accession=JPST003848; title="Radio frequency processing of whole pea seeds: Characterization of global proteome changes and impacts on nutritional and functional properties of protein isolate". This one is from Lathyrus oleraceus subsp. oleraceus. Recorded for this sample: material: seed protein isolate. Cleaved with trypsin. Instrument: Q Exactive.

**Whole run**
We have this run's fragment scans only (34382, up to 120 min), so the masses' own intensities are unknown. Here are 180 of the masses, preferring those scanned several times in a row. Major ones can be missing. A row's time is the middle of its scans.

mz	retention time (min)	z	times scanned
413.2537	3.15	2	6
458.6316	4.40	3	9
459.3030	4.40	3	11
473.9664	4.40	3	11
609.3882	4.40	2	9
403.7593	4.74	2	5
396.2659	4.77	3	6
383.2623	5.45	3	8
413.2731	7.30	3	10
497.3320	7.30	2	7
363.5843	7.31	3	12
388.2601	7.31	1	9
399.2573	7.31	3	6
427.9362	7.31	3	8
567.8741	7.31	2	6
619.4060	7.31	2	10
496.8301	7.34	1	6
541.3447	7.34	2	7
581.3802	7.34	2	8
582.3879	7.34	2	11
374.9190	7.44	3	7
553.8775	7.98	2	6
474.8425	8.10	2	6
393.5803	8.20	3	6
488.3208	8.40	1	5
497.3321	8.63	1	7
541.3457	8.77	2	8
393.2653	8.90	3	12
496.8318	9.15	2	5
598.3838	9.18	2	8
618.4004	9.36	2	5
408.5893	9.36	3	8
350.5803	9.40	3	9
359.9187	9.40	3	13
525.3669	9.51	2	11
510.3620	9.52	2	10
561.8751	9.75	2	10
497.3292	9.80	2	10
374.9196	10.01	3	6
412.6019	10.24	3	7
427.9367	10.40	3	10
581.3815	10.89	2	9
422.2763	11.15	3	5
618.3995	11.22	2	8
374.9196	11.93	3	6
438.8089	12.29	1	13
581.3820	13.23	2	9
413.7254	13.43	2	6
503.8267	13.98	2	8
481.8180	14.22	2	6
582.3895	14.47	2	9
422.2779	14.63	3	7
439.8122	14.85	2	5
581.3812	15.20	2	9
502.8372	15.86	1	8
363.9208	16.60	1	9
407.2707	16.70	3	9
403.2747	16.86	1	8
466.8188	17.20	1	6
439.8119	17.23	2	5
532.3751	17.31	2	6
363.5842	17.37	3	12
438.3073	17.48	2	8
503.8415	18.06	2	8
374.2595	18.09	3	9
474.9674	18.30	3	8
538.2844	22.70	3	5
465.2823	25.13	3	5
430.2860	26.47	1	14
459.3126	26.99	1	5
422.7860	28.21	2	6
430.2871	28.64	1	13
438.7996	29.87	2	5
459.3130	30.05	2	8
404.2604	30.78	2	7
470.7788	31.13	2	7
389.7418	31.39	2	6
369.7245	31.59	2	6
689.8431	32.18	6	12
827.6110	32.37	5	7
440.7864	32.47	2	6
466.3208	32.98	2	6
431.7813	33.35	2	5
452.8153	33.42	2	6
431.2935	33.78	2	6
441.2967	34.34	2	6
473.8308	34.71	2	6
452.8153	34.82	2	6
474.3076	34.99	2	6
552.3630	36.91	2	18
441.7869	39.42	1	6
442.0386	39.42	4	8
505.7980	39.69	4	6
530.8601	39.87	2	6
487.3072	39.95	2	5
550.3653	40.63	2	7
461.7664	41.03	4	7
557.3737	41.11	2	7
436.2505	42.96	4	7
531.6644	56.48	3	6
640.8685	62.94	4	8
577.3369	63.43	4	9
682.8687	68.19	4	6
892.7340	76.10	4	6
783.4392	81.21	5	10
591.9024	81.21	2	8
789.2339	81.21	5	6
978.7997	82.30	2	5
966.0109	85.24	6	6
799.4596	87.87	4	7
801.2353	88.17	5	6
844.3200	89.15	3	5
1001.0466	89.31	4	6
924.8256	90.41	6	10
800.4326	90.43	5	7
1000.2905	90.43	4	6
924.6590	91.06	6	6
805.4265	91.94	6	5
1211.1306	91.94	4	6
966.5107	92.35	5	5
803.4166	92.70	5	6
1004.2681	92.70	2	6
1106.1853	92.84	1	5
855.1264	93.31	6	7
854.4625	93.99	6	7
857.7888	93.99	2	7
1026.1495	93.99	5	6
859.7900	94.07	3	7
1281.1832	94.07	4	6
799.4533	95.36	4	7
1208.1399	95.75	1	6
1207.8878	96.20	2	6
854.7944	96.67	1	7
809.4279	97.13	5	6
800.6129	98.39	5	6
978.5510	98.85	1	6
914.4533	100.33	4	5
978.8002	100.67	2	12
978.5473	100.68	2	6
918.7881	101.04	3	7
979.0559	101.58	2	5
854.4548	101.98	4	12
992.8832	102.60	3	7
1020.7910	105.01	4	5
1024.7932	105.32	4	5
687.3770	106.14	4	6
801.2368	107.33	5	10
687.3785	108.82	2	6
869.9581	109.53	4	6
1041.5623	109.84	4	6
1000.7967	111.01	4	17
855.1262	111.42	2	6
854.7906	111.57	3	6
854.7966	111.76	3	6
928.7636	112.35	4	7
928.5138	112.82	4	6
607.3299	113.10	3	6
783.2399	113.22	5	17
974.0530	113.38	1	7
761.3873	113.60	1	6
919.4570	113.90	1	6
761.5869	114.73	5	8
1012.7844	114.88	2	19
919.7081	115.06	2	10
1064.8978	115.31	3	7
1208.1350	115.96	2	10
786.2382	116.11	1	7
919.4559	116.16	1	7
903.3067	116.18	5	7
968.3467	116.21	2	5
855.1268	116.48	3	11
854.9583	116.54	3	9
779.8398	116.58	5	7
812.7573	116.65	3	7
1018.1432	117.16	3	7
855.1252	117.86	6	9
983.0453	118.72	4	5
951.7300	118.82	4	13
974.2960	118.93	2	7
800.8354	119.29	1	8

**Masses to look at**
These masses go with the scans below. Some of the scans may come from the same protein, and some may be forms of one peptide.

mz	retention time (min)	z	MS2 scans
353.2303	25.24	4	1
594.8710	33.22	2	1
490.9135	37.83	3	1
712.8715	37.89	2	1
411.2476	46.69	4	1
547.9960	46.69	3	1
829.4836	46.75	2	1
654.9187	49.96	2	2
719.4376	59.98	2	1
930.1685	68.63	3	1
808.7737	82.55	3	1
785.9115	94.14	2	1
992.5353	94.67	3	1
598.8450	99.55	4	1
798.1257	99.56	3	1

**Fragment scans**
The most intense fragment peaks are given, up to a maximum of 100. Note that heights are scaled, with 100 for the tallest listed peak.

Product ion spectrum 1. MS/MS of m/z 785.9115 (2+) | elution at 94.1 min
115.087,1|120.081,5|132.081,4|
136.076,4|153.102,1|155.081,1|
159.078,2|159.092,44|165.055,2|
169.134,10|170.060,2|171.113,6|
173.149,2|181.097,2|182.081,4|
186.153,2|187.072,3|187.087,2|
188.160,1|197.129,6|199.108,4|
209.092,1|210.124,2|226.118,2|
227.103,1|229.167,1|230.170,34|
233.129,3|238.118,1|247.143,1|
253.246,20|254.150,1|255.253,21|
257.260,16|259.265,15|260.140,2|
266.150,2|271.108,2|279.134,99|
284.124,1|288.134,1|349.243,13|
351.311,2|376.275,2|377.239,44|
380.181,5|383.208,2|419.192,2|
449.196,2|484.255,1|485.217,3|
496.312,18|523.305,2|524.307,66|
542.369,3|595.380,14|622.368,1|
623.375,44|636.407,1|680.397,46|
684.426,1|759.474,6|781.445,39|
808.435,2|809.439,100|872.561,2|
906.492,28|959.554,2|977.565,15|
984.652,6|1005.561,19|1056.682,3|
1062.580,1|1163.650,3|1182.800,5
Peptide call: (+229.16)-FFVGEPVWTPY - 0.99
Source protein: Acireductone dioxygenase (KIW84_065540, A0A9D4WFT0)
Explained peaks: b5 at 809.439, y2 at 279.134, b2 at 524.307, b4 at 680.397, b3 at 623.375, imm. W at 159.092, b1 at 377.239, a5 at 781.445, intact tag at 230.170, b6 at 906.492, b7 at 1005.561, a2 at 496.312, a7 at 977.565, a3 at 595.380, a1 at 349.243, internal PV-CO at 169.134, internal PV at 197.129, internal TP-CO at 171.113, imm. F at 120.081, y3 at 380.181, y1 at 182.081, internal TP at 199.108, imm. Y at 136.076, internal GE at 187.072, internal WT-CO at 260.140, internal PVW at 383.208, internal TP-H2O at 181.097, internal GE-CO at 159.078, internal GEP at 284.124, internal WT at 288.134, internal EP-H2O at 209.092, internal PVWT at 484.255, internal EP at 227.103, internal FV at 247.143

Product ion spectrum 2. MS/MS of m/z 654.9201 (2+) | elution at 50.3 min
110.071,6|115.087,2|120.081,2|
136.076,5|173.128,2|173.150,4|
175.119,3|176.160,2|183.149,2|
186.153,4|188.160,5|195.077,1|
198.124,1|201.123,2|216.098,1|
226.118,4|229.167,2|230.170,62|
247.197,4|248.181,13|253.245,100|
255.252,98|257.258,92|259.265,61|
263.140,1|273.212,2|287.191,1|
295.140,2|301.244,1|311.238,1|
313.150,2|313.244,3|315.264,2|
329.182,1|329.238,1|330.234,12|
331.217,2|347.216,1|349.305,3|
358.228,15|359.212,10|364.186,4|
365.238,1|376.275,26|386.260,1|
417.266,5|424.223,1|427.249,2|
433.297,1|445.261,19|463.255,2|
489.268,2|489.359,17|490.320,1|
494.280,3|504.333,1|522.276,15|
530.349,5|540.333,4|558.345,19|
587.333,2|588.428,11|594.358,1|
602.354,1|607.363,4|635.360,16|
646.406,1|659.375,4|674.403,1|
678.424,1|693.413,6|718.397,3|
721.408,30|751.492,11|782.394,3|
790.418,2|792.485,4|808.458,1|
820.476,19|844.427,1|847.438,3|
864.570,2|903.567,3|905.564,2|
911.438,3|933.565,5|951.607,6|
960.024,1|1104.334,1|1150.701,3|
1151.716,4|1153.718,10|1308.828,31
Peptide call: (+229.16)-QSLYVIK(+229.16) - 0.99
Source protein: TOM1-like protein 2 (KIW84_032041, A0A9D5B1P8)
Explained peaks: intact tag at 230.170, precursor at 1308.828, b4 at 721.408, y1 at 376.275, b2 at 445.261, b5 at 820.476, b3 at 558.345, y2 at 489.359, b1 at 358.228, a1 at 330.234, y3 at 588.428, y4 at 751.492, y6 at 951.607, a4 at 693.413, a3 at 530.349, b6 at 933.565, a2 at 417.266, imm. Y at 136.076, a5 at 792.485, internal SLY at 364.186, b3-H2O at 540.333, internal SLYV at 463.255, y5 at 864.570, b2-H2O at 427.249, a6 at 905.564, precursor-NH3^2 at 646.406

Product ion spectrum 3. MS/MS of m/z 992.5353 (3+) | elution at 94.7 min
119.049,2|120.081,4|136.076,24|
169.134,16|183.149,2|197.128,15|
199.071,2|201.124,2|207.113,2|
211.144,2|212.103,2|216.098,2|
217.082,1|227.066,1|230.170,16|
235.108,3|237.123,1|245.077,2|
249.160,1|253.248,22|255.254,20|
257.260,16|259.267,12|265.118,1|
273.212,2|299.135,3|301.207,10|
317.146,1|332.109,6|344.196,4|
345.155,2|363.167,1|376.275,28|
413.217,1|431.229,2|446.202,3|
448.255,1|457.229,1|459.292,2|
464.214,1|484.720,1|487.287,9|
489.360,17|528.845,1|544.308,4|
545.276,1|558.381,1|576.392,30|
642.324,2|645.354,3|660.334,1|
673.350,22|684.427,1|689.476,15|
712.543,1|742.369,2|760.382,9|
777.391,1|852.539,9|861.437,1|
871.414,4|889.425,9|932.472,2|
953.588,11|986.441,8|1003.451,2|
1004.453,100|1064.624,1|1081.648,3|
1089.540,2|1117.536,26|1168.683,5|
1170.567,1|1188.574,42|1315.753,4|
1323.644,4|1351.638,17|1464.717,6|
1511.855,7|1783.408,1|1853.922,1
Peptide call: (+229.16)-AWGESEDIAYLPVFSQTYLSLK(+229.16) - 0.99
Source protein: TOM1-like protein 2 (KIW84_032041, A0A9D5B1P8)
Explained peaks: b7 at 1004.453, b9 at 1188.574, y3 at 576.392, y1 at 376.275, b8 at 1117.536, imm. Y at 136.076, b4 at 673.350, b10 at 1351.638, y2 at 489.360, internal PV-CO at 169.134, intact tag at 230.170, internal PV at 197.128, y4 at 689.476, y6 at 953.588, b1 at 301.207, b5 at 760.382, y5 at 852.539, b6 at 889.425, b2 at 487.287, b7-H2O at 986.441, y11 at 1511.855, b11 at 1464.717, internal SED at 332.109, y8 at 1168.683, y9 at 1315.753, b3 at 544.308, imm. F at 120.081, a10 at 1323.644, internal PVF at 344.196, b6-H2O at 871.414, internal SQT-H2O at 299.135, a4 at 645.354, internal AY at 235.108, y7 at 1081.648, b5-H2O at 742.369, internal AY-CO at 207.113, internal LS at 201.124, internal ES-H2O at 199.071, a1 at 273.212, internal PVFS at 431.229, internal ED at 245.077, a2 at 459.292, a8 at 1089.540, internal SQ at 216.098, internal FSQ-H2O at 345.155, internal LP at 211.144, internal LP-CO at 183.149, internal TY-CO at 237.123, internal SQT at 317.146, internal FSQT at 464.214, b9-H2O at 1170.567, internal ES at 217.082, y3-H2O at 558.381, y7-NH3 at 1064.624, internal TY at 265.118, internal FSQ at 363.167, internal ED-H2O at 227.066, internal PVFSQT at 660.334

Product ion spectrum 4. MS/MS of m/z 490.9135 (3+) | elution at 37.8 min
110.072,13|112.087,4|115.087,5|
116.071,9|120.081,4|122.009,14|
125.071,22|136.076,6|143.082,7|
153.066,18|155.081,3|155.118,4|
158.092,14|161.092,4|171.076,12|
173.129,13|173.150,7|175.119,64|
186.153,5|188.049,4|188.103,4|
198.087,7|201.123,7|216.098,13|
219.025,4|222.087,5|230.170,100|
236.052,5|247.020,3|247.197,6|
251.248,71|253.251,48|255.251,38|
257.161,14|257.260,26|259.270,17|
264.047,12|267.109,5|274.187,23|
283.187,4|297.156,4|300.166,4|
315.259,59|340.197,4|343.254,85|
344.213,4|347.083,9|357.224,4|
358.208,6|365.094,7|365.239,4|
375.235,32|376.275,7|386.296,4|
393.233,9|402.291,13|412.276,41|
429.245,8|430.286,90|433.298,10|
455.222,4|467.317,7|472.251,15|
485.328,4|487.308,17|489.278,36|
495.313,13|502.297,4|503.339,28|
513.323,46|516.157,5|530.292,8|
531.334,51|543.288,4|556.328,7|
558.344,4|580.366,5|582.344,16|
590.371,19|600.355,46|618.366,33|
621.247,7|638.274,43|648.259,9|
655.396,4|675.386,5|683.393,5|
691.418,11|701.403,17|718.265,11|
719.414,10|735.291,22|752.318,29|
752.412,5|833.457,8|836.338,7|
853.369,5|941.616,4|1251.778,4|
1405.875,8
Peptide call: [+229.1629]-ISTSTNC[+45.9877]NTVR - 0.90
Source protein: Non-specific lipid-transfer protein 1 (A0A161AT60)
Explained peaks: intact tag at 230.170, b2 at 430.286, b1 at 343.254, y1 at 175.119, a1 at 315.259, b3 at 531.334, b3-H2O at 513.323, b4-H2O at 600.355, y5 at 638.274, b2-H2O at 412.276, y4 at 489.278, b4 at 618.366, y3 at 375.235, y6 at 752.318, a3 at 503.339, y2 at 274.187, y6-NH3 at 735.291, a4 at 590.371, b5-H2O at 701.403, y4-NH3 at 472.251, y2-NH3 at 257.161, y1-NH3 at 158.092, a2 at 402.291, internal TN at 216.098, internal TV-CO at 173.129, internal NC[+45.9877] at 264.047, a5 at 691.418, b5 at 719.414, internal TNC[+45.9877]-H2O at 347.083, b6 at 833.457, internal TN-H2O at 198.087, internal TV at 201.123, y5-NH3 at 621.247, internal TNC[+45.9877] at 365.094, y7-NH3 at 836.338, y3-NH3 at 358.208, y7 at 853.369, internal NC[+45.9877]-CO at 236.052, y3-H2O at 357.224, imm. R-NH3 at 112.087, internal TN-CO at 188.103

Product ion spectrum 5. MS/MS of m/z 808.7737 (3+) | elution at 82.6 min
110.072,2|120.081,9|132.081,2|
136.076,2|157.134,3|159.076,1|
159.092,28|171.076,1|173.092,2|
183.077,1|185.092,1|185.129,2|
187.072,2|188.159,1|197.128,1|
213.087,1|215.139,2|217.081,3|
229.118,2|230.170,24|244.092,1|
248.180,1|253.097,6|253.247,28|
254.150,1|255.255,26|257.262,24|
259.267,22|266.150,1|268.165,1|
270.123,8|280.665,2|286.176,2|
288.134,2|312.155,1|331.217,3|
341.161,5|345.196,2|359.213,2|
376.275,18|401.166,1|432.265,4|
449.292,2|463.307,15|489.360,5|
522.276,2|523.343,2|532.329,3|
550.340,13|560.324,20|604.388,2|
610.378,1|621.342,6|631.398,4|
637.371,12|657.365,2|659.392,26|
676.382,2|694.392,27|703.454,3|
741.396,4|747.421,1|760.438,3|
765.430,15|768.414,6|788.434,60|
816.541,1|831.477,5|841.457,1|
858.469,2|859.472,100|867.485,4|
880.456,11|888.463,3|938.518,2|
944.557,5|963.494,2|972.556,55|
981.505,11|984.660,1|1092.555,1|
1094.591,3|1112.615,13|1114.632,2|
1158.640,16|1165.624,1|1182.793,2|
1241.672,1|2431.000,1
Peptide call: (+229.16)-TTQVEAIWTALTDAGSSSK(+229.16) - 0.99
Source protein: Uncharacterized protein (KIW84_012847, A0A9D5BIV8)
Explained peaks: b6 at 859.472, b5 at 788.434, b7 at 972.556, imm. W at 159.092, y5 at 694.392, b4 at 659.392, intact tag at 230.170, b3 at 560.324, y1 at 376.275, b8 at 1158.640, y6 at 765.430, y2 at 463.307, y3 at 550.340, y4 at 637.371, y8 at 981.505, y7 at 880.456, internal WT-H2O at 270.123, a6 at 831.477, a7 at 944.557, a4 at 631.398, b2 at 432.265, a3 at 532.329, y9 at 1094.591, internal AI-CO at 157.134, b1 at 331.217, a5 at 760.438, internal TD at 217.081, y8-H2O at 963.494, internal TA at 173.092, internal VE at 229.118, internal AI at 185.129, internal WT at 288.134, internal TAL at 286.176, internal DA at 187.072, internal LT at 215.139, y5-H2O at 676.382, y6-H2O at 747.421, internal LT-H2O at 197.128, internal DA-CO at 159.076, y10 at 1165.624, internal TAL-H2O at 268.165, b9-H2O at 1241.672, internal DAG at 244.092, b6-H2O at 841.457

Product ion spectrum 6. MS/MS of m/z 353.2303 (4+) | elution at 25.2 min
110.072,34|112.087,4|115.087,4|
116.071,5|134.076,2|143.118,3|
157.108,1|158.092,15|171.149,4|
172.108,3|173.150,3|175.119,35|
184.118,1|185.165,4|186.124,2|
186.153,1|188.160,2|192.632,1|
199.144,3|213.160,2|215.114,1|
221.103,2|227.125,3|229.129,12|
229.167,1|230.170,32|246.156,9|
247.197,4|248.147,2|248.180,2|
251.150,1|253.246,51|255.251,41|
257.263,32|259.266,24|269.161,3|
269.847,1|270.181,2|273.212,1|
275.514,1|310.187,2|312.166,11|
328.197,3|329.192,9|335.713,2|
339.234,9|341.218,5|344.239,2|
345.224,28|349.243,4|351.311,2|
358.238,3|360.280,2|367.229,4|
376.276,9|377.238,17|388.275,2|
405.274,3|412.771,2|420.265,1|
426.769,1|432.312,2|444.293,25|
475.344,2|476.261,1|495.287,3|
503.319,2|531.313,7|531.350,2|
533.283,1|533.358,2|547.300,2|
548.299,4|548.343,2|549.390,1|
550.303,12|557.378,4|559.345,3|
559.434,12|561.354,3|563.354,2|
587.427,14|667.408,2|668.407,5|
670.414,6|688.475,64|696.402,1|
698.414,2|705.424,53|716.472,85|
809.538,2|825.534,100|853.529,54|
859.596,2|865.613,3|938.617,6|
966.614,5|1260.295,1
Peptide call: (+229.16)-K(+229.16)EHLVVAR - 0.99
Source protein: TOM1-like protein 2 (KIW84_032041, A0A9D5B1P8)
Explained peaks: a3 at 825.534, b2 at 716.472, a2 at 688.475, b3 at 853.529, y1 at 175.119, imm. H at 110.072, intact tag at 230.170, y3 at 345.224, y4 at 444.293, y1-NH3 at 158.092, b1 at 587.427, a1 at 559.434, y2-NH3 at 229.129, y2 at 246.156, a4 at 938.617, b4 at 966.614, y5 at 557.378, internal LV-CO at 185.165, imm. R-NH3 at 112.087, internal VV-CO at 171.149, internal VV at 199.144, y3-NH3 at 328.197, internal LV at 213.160, internal VVA at 270.181, y1-H2O at 157.108, internal HL at 251.150

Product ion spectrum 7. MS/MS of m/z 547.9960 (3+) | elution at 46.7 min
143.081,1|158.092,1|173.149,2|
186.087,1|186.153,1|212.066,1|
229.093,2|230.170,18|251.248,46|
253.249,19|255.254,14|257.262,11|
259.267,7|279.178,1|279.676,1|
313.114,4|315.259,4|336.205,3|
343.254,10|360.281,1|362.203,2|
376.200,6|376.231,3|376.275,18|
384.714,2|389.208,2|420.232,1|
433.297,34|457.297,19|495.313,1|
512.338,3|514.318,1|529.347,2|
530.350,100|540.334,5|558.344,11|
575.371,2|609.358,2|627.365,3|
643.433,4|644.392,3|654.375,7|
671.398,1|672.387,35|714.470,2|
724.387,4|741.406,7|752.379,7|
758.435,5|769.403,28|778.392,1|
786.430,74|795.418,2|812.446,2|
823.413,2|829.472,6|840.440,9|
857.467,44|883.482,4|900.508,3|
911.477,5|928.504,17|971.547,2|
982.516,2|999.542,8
Peptide call: (+229.16)-LNTNNAAALPGK(+229.16) - 0.99
Source protein: Non-specific lipid-transfer protein 1 (A0A161AT60)
Explained peaks: y3 at 530.350, b5 at 786.430, b6 at 857.467, b4 at 672.387, y2 at 433.297, b5-NH3 at 769.403, b2 at 457.297, y1 at 376.275, intact tag at 230.170, b7 at 928.504, b3 at 558.344, b1 at 343.254, b6-NH3 at 840.440, b8 at 999.542, b4-H2O at 654.375, a6 at 829.472, b3-H2O at 540.334, a5 at 758.435, b7-NH3 at 911.477, y4 at 643.433, a1 at 315.259, a7 at 900.508, y3-H2O at 512.338, a4 at 644.392, a8 at 971.547, y5 at 714.470, internal NN at 229.093, b8-NH3 at 982.516, internal AA at 143.081, internal NA at 186.087, internal NA-CO at 158.092

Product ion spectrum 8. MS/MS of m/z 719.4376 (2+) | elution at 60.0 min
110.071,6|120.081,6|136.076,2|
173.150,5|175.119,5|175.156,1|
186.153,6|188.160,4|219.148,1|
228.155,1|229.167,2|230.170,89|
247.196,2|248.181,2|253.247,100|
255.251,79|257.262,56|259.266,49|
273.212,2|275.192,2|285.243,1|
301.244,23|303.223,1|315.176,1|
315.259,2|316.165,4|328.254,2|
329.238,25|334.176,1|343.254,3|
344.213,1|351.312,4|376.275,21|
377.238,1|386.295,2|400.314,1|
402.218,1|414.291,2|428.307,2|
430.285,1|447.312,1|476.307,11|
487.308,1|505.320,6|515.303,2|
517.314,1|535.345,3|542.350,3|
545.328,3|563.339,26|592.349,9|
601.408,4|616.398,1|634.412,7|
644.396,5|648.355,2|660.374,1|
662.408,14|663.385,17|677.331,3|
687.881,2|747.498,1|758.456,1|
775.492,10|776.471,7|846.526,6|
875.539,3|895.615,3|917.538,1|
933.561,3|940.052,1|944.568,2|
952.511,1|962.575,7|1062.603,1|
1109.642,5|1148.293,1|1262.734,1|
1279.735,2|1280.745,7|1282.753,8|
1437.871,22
Peptide call: (+229.16)-VFSVIASEK(+229.16) - 0.99
Source protein: TOM1-like protein 2 (KIW84_032041, A0A9D5B1P8)
Explained peaks: intact tag at 230.170, b3 at 563.339, b1 at 329.238, a1 at 301.244, precursor at 1437.871, y1 at 376.275, y4 at 663.385, b4 at 662.408, b2 at 476.307, b5 at 775.492, y3 at 592.349, y5 at 776.471, a4 at 634.412, y7 at 962.575, b6 at 846.526, y2 at 505.320, imm. F at 120.081, y8 at 1109.642, b4-H2O at 644.396, internal FSV-H2O at 316.165, a3 at 535.345, b3-H2O at 545.328, b7 at 933.561, y6 at 875.539, y7-H2O at 944.568, internal FSV at 334.176, a5 at 747.498, y5-H2O at 758.456, b8 at 1062.603, y2-H2O at 487.308

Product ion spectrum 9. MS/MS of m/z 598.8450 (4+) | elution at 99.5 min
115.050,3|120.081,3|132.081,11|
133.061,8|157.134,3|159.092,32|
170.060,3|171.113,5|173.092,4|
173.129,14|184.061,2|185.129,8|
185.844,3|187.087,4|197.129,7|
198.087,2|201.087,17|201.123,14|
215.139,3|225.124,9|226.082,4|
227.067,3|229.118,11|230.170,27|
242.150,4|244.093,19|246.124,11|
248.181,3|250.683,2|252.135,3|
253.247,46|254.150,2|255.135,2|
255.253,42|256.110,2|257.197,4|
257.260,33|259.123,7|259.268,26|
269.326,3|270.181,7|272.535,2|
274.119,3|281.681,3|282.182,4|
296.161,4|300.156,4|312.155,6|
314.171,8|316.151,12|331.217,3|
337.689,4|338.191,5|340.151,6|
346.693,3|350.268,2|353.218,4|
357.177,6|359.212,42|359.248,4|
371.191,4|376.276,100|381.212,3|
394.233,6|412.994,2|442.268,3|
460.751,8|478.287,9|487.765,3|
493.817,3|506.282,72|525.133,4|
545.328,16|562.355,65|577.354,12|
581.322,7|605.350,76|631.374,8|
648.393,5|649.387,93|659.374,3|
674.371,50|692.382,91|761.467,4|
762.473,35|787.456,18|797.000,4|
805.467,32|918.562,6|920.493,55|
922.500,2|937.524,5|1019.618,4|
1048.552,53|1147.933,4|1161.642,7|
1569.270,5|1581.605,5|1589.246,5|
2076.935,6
Peptide call: (+229.16)-EFVSLDQLAELGVLSWK(+229.16) - 0.99
Source protein: Acireductone dioxygenase (KIW84_065540, A0A9D4WFT0)
Explained peaks: y1 at 376.276, y3 at 649.387, b4 at 692.382, b3 at 605.350, b2 at 506.282, y2 at 562.355, b6 at 920.493, b7 at 1048.552, b4-H2O at 674.371, b1 at 359.212, y4 at 762.473, imm. W at 159.092, b5 at 805.467, intact tag at 230.170, internal DQ at 244.093, b5-H2O at 787.456, internal AE at 201.087, y2-NH3 at 545.328, internal SL-CO at 173.129, internal SL at 201.123, a3 at 577.354, internal SLD at 316.151, internal LD at 229.118, internal SW-CO at 246.124, a2 at 478.287, y3-H2O at 631.374, internal LAE at 314.171, internal LA at 185.129, b8 at 1161.642, internal LGV at 270.181, internal LDQ at 357.177, y6 at 918.562, internal LG at 171.113, internal AE-CO at 173.092, internal AELG at 371.191, internal QL at 242.150, y1-NH3 at 359.248, internal LAE-H2O at 296.161, internal ELG at 300.156, a1 at 331.217, imm. F at 120.081, y2^2 at 281.681, internal LA-CO at 157.134, internal SW at 274.119, internal SW-H2O at 256.110

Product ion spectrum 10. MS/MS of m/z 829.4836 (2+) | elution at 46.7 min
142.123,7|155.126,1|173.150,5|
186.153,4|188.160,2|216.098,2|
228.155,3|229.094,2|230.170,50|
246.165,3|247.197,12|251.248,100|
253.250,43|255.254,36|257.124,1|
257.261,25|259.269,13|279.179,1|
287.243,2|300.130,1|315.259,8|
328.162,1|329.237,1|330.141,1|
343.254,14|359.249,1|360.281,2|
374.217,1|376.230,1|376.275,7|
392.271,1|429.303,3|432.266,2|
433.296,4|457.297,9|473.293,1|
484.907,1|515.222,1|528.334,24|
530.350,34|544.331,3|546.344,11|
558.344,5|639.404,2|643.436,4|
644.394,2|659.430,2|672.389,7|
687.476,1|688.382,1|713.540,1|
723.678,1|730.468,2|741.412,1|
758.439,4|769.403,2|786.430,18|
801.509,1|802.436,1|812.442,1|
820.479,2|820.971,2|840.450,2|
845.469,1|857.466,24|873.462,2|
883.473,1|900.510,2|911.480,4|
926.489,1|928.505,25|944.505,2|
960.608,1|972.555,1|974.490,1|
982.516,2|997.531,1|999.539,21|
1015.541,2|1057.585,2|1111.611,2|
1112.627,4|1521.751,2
Against scan 7, the neutral mass is about 15.99 Da heavier. The peaks in common include scan 7's b3, b4, b5, b6, b7, b8, y1 and y2. Moved by the same mass: that scan's y3 to 546.344, y4 to 659.430, y5 to 730.468.
Peptide call: (+229.16)-LNTNNAAALP(+15.99)GK(+229.16) - 0.90
Source protein: Non-specific lipid-transfer protein 1 (A0A161AT60)
Explained peaks: intact tag at 230.170, a3 at 530.350, b7 at 928.505, b6 at 857.466, y3-H2O at 528.334, b8 at 999.539, b5 at 786.430, b1 at 343.254, y3 at 546.344, b2 at 457.297, a1 at 315.259, b4 at 672.389, y1 at 376.275, b3 at 558.344, b9 at 1112.627, y2 at 433.296, a5 at 758.439, b7-NH3 at 911.480, a2 at 429.303, b8-NH3 at 982.516, a4 at 644.394, b5-NH3 at 769.403, a7 at 900.510, precursor-NH3^2 at 820.971, y4 at 659.430, precursor-H2O^2 at 820.479, y5 at 730.468, internal NAA at 257.124, internal NNA at 300.130, internal NAAA at 328.162, y1-NH3 at 359.249, y6 at 801.509, internal NTN at 330.141

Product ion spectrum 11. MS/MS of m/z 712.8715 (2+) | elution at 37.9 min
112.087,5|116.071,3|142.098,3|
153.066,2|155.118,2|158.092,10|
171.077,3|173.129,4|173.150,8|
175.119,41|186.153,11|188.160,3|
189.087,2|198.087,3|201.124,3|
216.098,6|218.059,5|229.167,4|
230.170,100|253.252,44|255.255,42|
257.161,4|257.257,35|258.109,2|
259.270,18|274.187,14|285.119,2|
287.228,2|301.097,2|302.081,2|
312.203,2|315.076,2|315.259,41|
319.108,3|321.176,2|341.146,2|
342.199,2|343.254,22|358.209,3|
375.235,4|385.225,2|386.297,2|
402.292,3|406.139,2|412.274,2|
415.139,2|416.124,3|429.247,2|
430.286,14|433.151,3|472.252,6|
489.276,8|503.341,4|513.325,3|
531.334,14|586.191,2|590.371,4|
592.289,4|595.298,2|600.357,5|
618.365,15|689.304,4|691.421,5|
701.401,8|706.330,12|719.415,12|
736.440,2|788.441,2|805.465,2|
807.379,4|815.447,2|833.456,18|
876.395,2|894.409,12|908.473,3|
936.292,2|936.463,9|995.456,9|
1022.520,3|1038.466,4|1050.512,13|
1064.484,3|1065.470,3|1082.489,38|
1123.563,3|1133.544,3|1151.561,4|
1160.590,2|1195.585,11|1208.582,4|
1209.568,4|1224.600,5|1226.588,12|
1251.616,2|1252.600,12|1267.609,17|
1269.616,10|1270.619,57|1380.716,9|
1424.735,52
Compared with scan 4, this peptide measures about 45.99 Da lighter. Recurring here: that scan's b3, b4, b5, b6, y1, y2, y3 and y4. Shifted by that mass: scan 4's y5 to 592.289, y6 to 706.330, y7 to 807.379.
Peptide call: [+229.1629]-ISTSTNCNTVR - 0.90
Source protein: Non-specific lipid-transfer protein 1 (A0A161AT60)
Explained peaks: intact tag at 230.170, precursor at 1424.735, y1 at 175.119, a1 at 315.259, y10 at 1082.489, b1 at 343.254, b6 at 833.456, b4 at 618.365, b3 at 531.334, y2 at 274.187, b2 at 430.286, b8 at 1050.512, y8 at 894.409, y6 at 706.330, b5 at 719.415, y1-NH3 at 158.092, y9 at 995.456, b7 at 936.463, b5-H2O at 701.401, y4 at 489.276, y4-NH3 at 472.252, imm. R-NH3 at 112.087, a5 at 691.421, b4-H2O at 600.357, y2-NH3 at 257.161, b9 at 1151.561, a3 at 503.341, y7 at 807.379, a4 at 590.371, y6-NH3 at 689.304, y3 at 375.235, y5 at 592.289, internal TNC at 319.108, b3-H2O at 513.325, y10-H2O at 1064.484, a7 at 908.473, a9 at 1123.563, y10-NH3 at 1065.470, y3-NH3 at 358.209, a8 at 1022.520, a2 at 402.292, internal TNCN at 433.151, b9-H2O at 1133.544, internal TNC-H2O at 301.097, internal STNC at 406.139, b6-H2O at 815.447, a6 at 805.465, y8-H2O at 876.395, b2-H2O at 412.274

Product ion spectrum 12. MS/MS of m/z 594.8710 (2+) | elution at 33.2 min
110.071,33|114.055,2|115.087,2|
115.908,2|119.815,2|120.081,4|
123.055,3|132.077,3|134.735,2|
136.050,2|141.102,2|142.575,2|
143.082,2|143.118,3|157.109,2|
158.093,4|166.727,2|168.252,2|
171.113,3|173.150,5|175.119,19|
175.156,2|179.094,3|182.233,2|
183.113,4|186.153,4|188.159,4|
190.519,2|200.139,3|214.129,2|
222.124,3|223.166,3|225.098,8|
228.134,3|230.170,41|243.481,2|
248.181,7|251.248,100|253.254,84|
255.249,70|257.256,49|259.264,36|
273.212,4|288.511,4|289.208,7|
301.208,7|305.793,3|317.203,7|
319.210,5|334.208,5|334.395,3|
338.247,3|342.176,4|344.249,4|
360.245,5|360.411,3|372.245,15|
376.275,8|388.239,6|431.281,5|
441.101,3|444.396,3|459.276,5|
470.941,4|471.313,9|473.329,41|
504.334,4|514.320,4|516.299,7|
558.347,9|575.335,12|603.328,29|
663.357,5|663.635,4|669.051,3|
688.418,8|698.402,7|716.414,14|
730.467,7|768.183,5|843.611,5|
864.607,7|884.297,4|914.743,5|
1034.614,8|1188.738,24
Peptide call: (+229.16)-SAAGSIPK(+229.16) - 0.99
Source protein: Non-specific lipid-transfer protein 1 (A0A161AT60)
Explained peaks: intact tag at 230.170, y2 at 473.329, b5 at 603.328, precursor at 1188.738, b6 at 716.414, a5 at 575.335, y1 at 376.275, a6 at 688.418, b1 at 317.203, y5 at 730.467, a1 at 289.208, b4 at 516.299, b6-H2O at 698.402, b2 at 388.239, a2 at 360.245, b3 at 459.276, a3 at 431.281

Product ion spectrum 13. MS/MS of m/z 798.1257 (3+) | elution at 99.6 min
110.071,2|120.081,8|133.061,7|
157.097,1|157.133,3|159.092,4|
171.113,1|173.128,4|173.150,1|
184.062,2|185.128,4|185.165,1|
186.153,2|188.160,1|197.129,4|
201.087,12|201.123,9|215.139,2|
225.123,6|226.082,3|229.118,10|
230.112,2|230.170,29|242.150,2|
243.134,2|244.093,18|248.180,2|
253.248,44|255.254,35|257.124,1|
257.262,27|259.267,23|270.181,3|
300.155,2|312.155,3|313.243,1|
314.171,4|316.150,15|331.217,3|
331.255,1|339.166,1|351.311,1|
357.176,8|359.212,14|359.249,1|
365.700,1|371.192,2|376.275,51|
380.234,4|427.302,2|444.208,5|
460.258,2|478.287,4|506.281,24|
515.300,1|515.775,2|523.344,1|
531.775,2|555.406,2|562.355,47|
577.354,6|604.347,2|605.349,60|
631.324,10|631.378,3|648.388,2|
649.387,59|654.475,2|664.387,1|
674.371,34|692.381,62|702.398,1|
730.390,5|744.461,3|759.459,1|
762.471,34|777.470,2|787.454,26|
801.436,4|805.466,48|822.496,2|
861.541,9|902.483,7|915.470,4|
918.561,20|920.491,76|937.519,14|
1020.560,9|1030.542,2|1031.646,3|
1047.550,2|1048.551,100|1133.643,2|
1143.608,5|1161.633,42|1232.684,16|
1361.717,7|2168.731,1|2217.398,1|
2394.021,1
The same neutral mass as scan 9, in a different charge state and at about the same time. Shared peaks include that scan's b6, b7, b8, y1, y2, y3, y4 and y6.
Peptide call: (+229.16)-EFVSLDQLAELGVLSWK(+229.16) - 0.99
Source protein: Acireductone dioxygenase (KIW84_065540, A0A9D4WFT0)
Explained peaks: b7 at 1048.551, b6 at 920.491, b4 at 692.381, b3 at 605.349, y3 at 649.387, y1 at 376.275, b5 at 805.466, y2 at 562.355, b8 at 1161.633, y4 at 762.471, b4-H2O at 674.371, intact tag at 230.170, b5-H2O at 787.454, b2 at 506.281, y6 at 918.561, internal DQ at 244.093, internal SLD at 316.150, b1 at 359.212, internal AE at 201.087, internal LD at 229.118, internal SL at 201.123, a7 at 1020.560, y5 at 861.541, imm. F at 120.081, internal LDQ at 357.176, b10 at 1361.717, b6-H2O at 902.483, a3 at 577.354, internal EL-H2O at 225.123, internal SLDQ at 444.208, internal LA at 185.128, imm. W at 159.092, internal SL-CO at 173.128, a2 at 478.287, internal LAE at 314.171, internal LA-CO at 157.133, a1 at 331.217, y3-H2O at 631.378, internal LGV at 270.181, y4-H2O at 744.461, y7 at 1031.646, a5 at 777.470, internal QL at 242.150, internal EL-CO at 215.139, a8 at 1133.643, internal EL at 243.134, internal AELG at 371.192, internal ELG at 300.155, b7-H2O at 1030.542, internal LG at 171.113, a4 at 664.387, y1-NH3 at 359.249, internal GV at 157.097

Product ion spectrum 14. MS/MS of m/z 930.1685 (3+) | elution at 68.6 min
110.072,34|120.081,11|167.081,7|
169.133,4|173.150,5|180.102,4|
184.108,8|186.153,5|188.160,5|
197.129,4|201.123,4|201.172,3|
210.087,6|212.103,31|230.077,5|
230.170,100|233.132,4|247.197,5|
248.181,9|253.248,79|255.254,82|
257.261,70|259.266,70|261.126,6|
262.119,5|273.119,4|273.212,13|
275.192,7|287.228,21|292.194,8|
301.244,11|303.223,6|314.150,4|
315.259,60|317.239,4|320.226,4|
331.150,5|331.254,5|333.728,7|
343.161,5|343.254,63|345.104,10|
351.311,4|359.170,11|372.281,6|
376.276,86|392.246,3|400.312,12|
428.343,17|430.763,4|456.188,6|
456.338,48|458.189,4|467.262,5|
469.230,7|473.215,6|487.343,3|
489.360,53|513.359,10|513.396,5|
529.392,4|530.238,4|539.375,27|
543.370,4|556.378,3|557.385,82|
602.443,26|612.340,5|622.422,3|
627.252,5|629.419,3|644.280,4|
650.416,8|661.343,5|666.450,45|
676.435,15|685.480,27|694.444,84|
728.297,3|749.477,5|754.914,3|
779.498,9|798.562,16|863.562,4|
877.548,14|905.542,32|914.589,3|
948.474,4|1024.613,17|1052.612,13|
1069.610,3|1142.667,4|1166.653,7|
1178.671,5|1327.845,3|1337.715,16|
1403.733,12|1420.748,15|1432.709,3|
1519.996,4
Peptide call: unassigned

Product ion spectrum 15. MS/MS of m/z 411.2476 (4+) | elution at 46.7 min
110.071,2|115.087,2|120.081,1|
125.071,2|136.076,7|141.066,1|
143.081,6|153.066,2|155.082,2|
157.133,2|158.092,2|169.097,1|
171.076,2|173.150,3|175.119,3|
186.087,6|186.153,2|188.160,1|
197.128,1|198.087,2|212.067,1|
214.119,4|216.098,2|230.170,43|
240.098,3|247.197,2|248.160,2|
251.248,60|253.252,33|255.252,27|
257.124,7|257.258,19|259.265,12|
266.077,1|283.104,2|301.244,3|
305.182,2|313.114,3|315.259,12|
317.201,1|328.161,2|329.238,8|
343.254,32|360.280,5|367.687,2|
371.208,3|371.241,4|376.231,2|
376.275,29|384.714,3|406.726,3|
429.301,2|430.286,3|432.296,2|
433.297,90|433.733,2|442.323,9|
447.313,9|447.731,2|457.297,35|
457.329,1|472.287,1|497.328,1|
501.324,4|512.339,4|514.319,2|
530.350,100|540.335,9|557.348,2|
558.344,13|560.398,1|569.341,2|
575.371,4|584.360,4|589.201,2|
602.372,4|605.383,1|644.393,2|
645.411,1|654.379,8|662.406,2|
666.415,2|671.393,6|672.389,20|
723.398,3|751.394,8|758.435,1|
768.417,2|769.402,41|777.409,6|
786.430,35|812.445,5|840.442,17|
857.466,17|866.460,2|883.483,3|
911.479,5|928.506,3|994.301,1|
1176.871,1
Same neutral mass as scan 7, in a different charge state and at about the same time. The peaks in common include scan 7's b3, b4, b5, b6, b7, y1, y2 and y3.
Peptide call: (+229.16)-LNTNNAAALPGK(+229.16) - 0.99
Source protein: Non-specific lipid-transfer protein 1 (A0A161AT60)
Explained peaks: y3 at 530.350, y2 at 433.297, intact tag at 230.170, b5-NH3 at 769.402, b5 at 786.430, b2 at 457.297, b1 at 343.254, y1 at 376.275, b4 at 672.389, b6-NH3 at 840.442, b6 at 857.466, b3 at 558.344, a1 at 315.259, b3-H2O at 540.335, b4-H2O at 654.379, internal NAA at 257.124, internal NA at 186.087, internal AA at 143.081, b7-NH3 at 911.479, y3-H2O at 512.339, internal AAA at 214.119, b7 at 928.506, internal PG at 155.082, internal NA-CO at 158.092, a2 at 429.301, b5-H2O at 768.417, a4 at 644.393, internal NAAA at 328.161, internal NT-H2O at 198.087, internal NT at 216.098, internal AA-CO at 115.087, a5 at 758.435

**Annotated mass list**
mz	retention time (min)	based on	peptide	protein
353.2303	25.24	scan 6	(+229.16)-K(+229.16)EHLVVAR	TOM1-like protein 2 (A0A9D5B1P8)
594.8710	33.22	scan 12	(+229.16)-SAAGSIPK(+229.16)	Non-specific lipid-transfer protein 1 (A0A161AT60)
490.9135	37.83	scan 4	[+229.1629]-ISTSTNC[+45.9877]NTVR	Non-specific lipid-transfer protein 1 (A0A161AT60)
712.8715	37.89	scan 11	[+229.1629]-ISTSTNCNTVR	Non-specific lipid-transfer protein 1 (A0A161AT60)
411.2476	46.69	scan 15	(+229.16)-LNTNNAAALPGK(+229.16)	Non-specific lipid-transfer protein 1 (A0A161AT60)
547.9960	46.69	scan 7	(+229.16)-LNTNNAAALPGK(+229.16)	Non-specific lipid-transfer protein 1 (A0A161AT60)
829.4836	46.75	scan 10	(+229.16)-LNTNNAAALP(+15.99)GK(+229.16)	Non-specific lipid-transfer protein 1 (A0A161AT60)
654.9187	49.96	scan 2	(+229.16)-QSLYVIK(+229.16)	TOM1-like protein 2 (A0A9D5B1P8)
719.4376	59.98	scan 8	(+229.16)-VFSVIASEK(+229.16)	TOM1-like protein 2 (A0A9D5B1P8)
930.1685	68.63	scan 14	not assigned	-
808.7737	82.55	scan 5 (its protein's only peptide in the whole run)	(+229.16)-TTQVEAIWTALTDAGSSSK(+229.16)	Uncharacterized protein (A0A9D5BIV8) (rests on one peptide)
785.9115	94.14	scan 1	(+229.16)-FFVGEPVWTPY	Acireductone dioxygenase (A0A9D4WFT0)
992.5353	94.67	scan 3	(+229.16)-AWGESEDIAYLPVFSQTYLSLK(+229.16)	TOM1-like protein 2 (A0A9D5B1P8)
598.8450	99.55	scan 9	(+229.16)-EFVSLDQLAELGVLSWK(+229.16)	Acireductone dioxygenase (A0A9D4WFT0)
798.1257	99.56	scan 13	(+229.16)-EFVSLDQLAELGVLSWK(+229.16)	Acireductone dioxygenase (A0A9D4WFT0)

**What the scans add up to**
- Scans 1, 9 and 13: 2 peptides of Acireductone dioxygenase (KIW84_065540, A0A9D4WFT0). These scans cover residues 33-49 and 157-167 of its 198 residues.
- Scans 2, 3, 6 and 8: 4 peptides of TOM1-like protein 2 (KIW84_032041, A0A9D5B1P8). These scans cover residues 108-116, 144-165, 231-238 and 271-277 of its 401 residues.
- Scans 4, 7, 10, 11, 12 and 15: 3 peptides of Non-specific lipid-transfer protein 1 (A0A161AT60). These scans cover residues 81-100 and 109-119 of its 120 residues.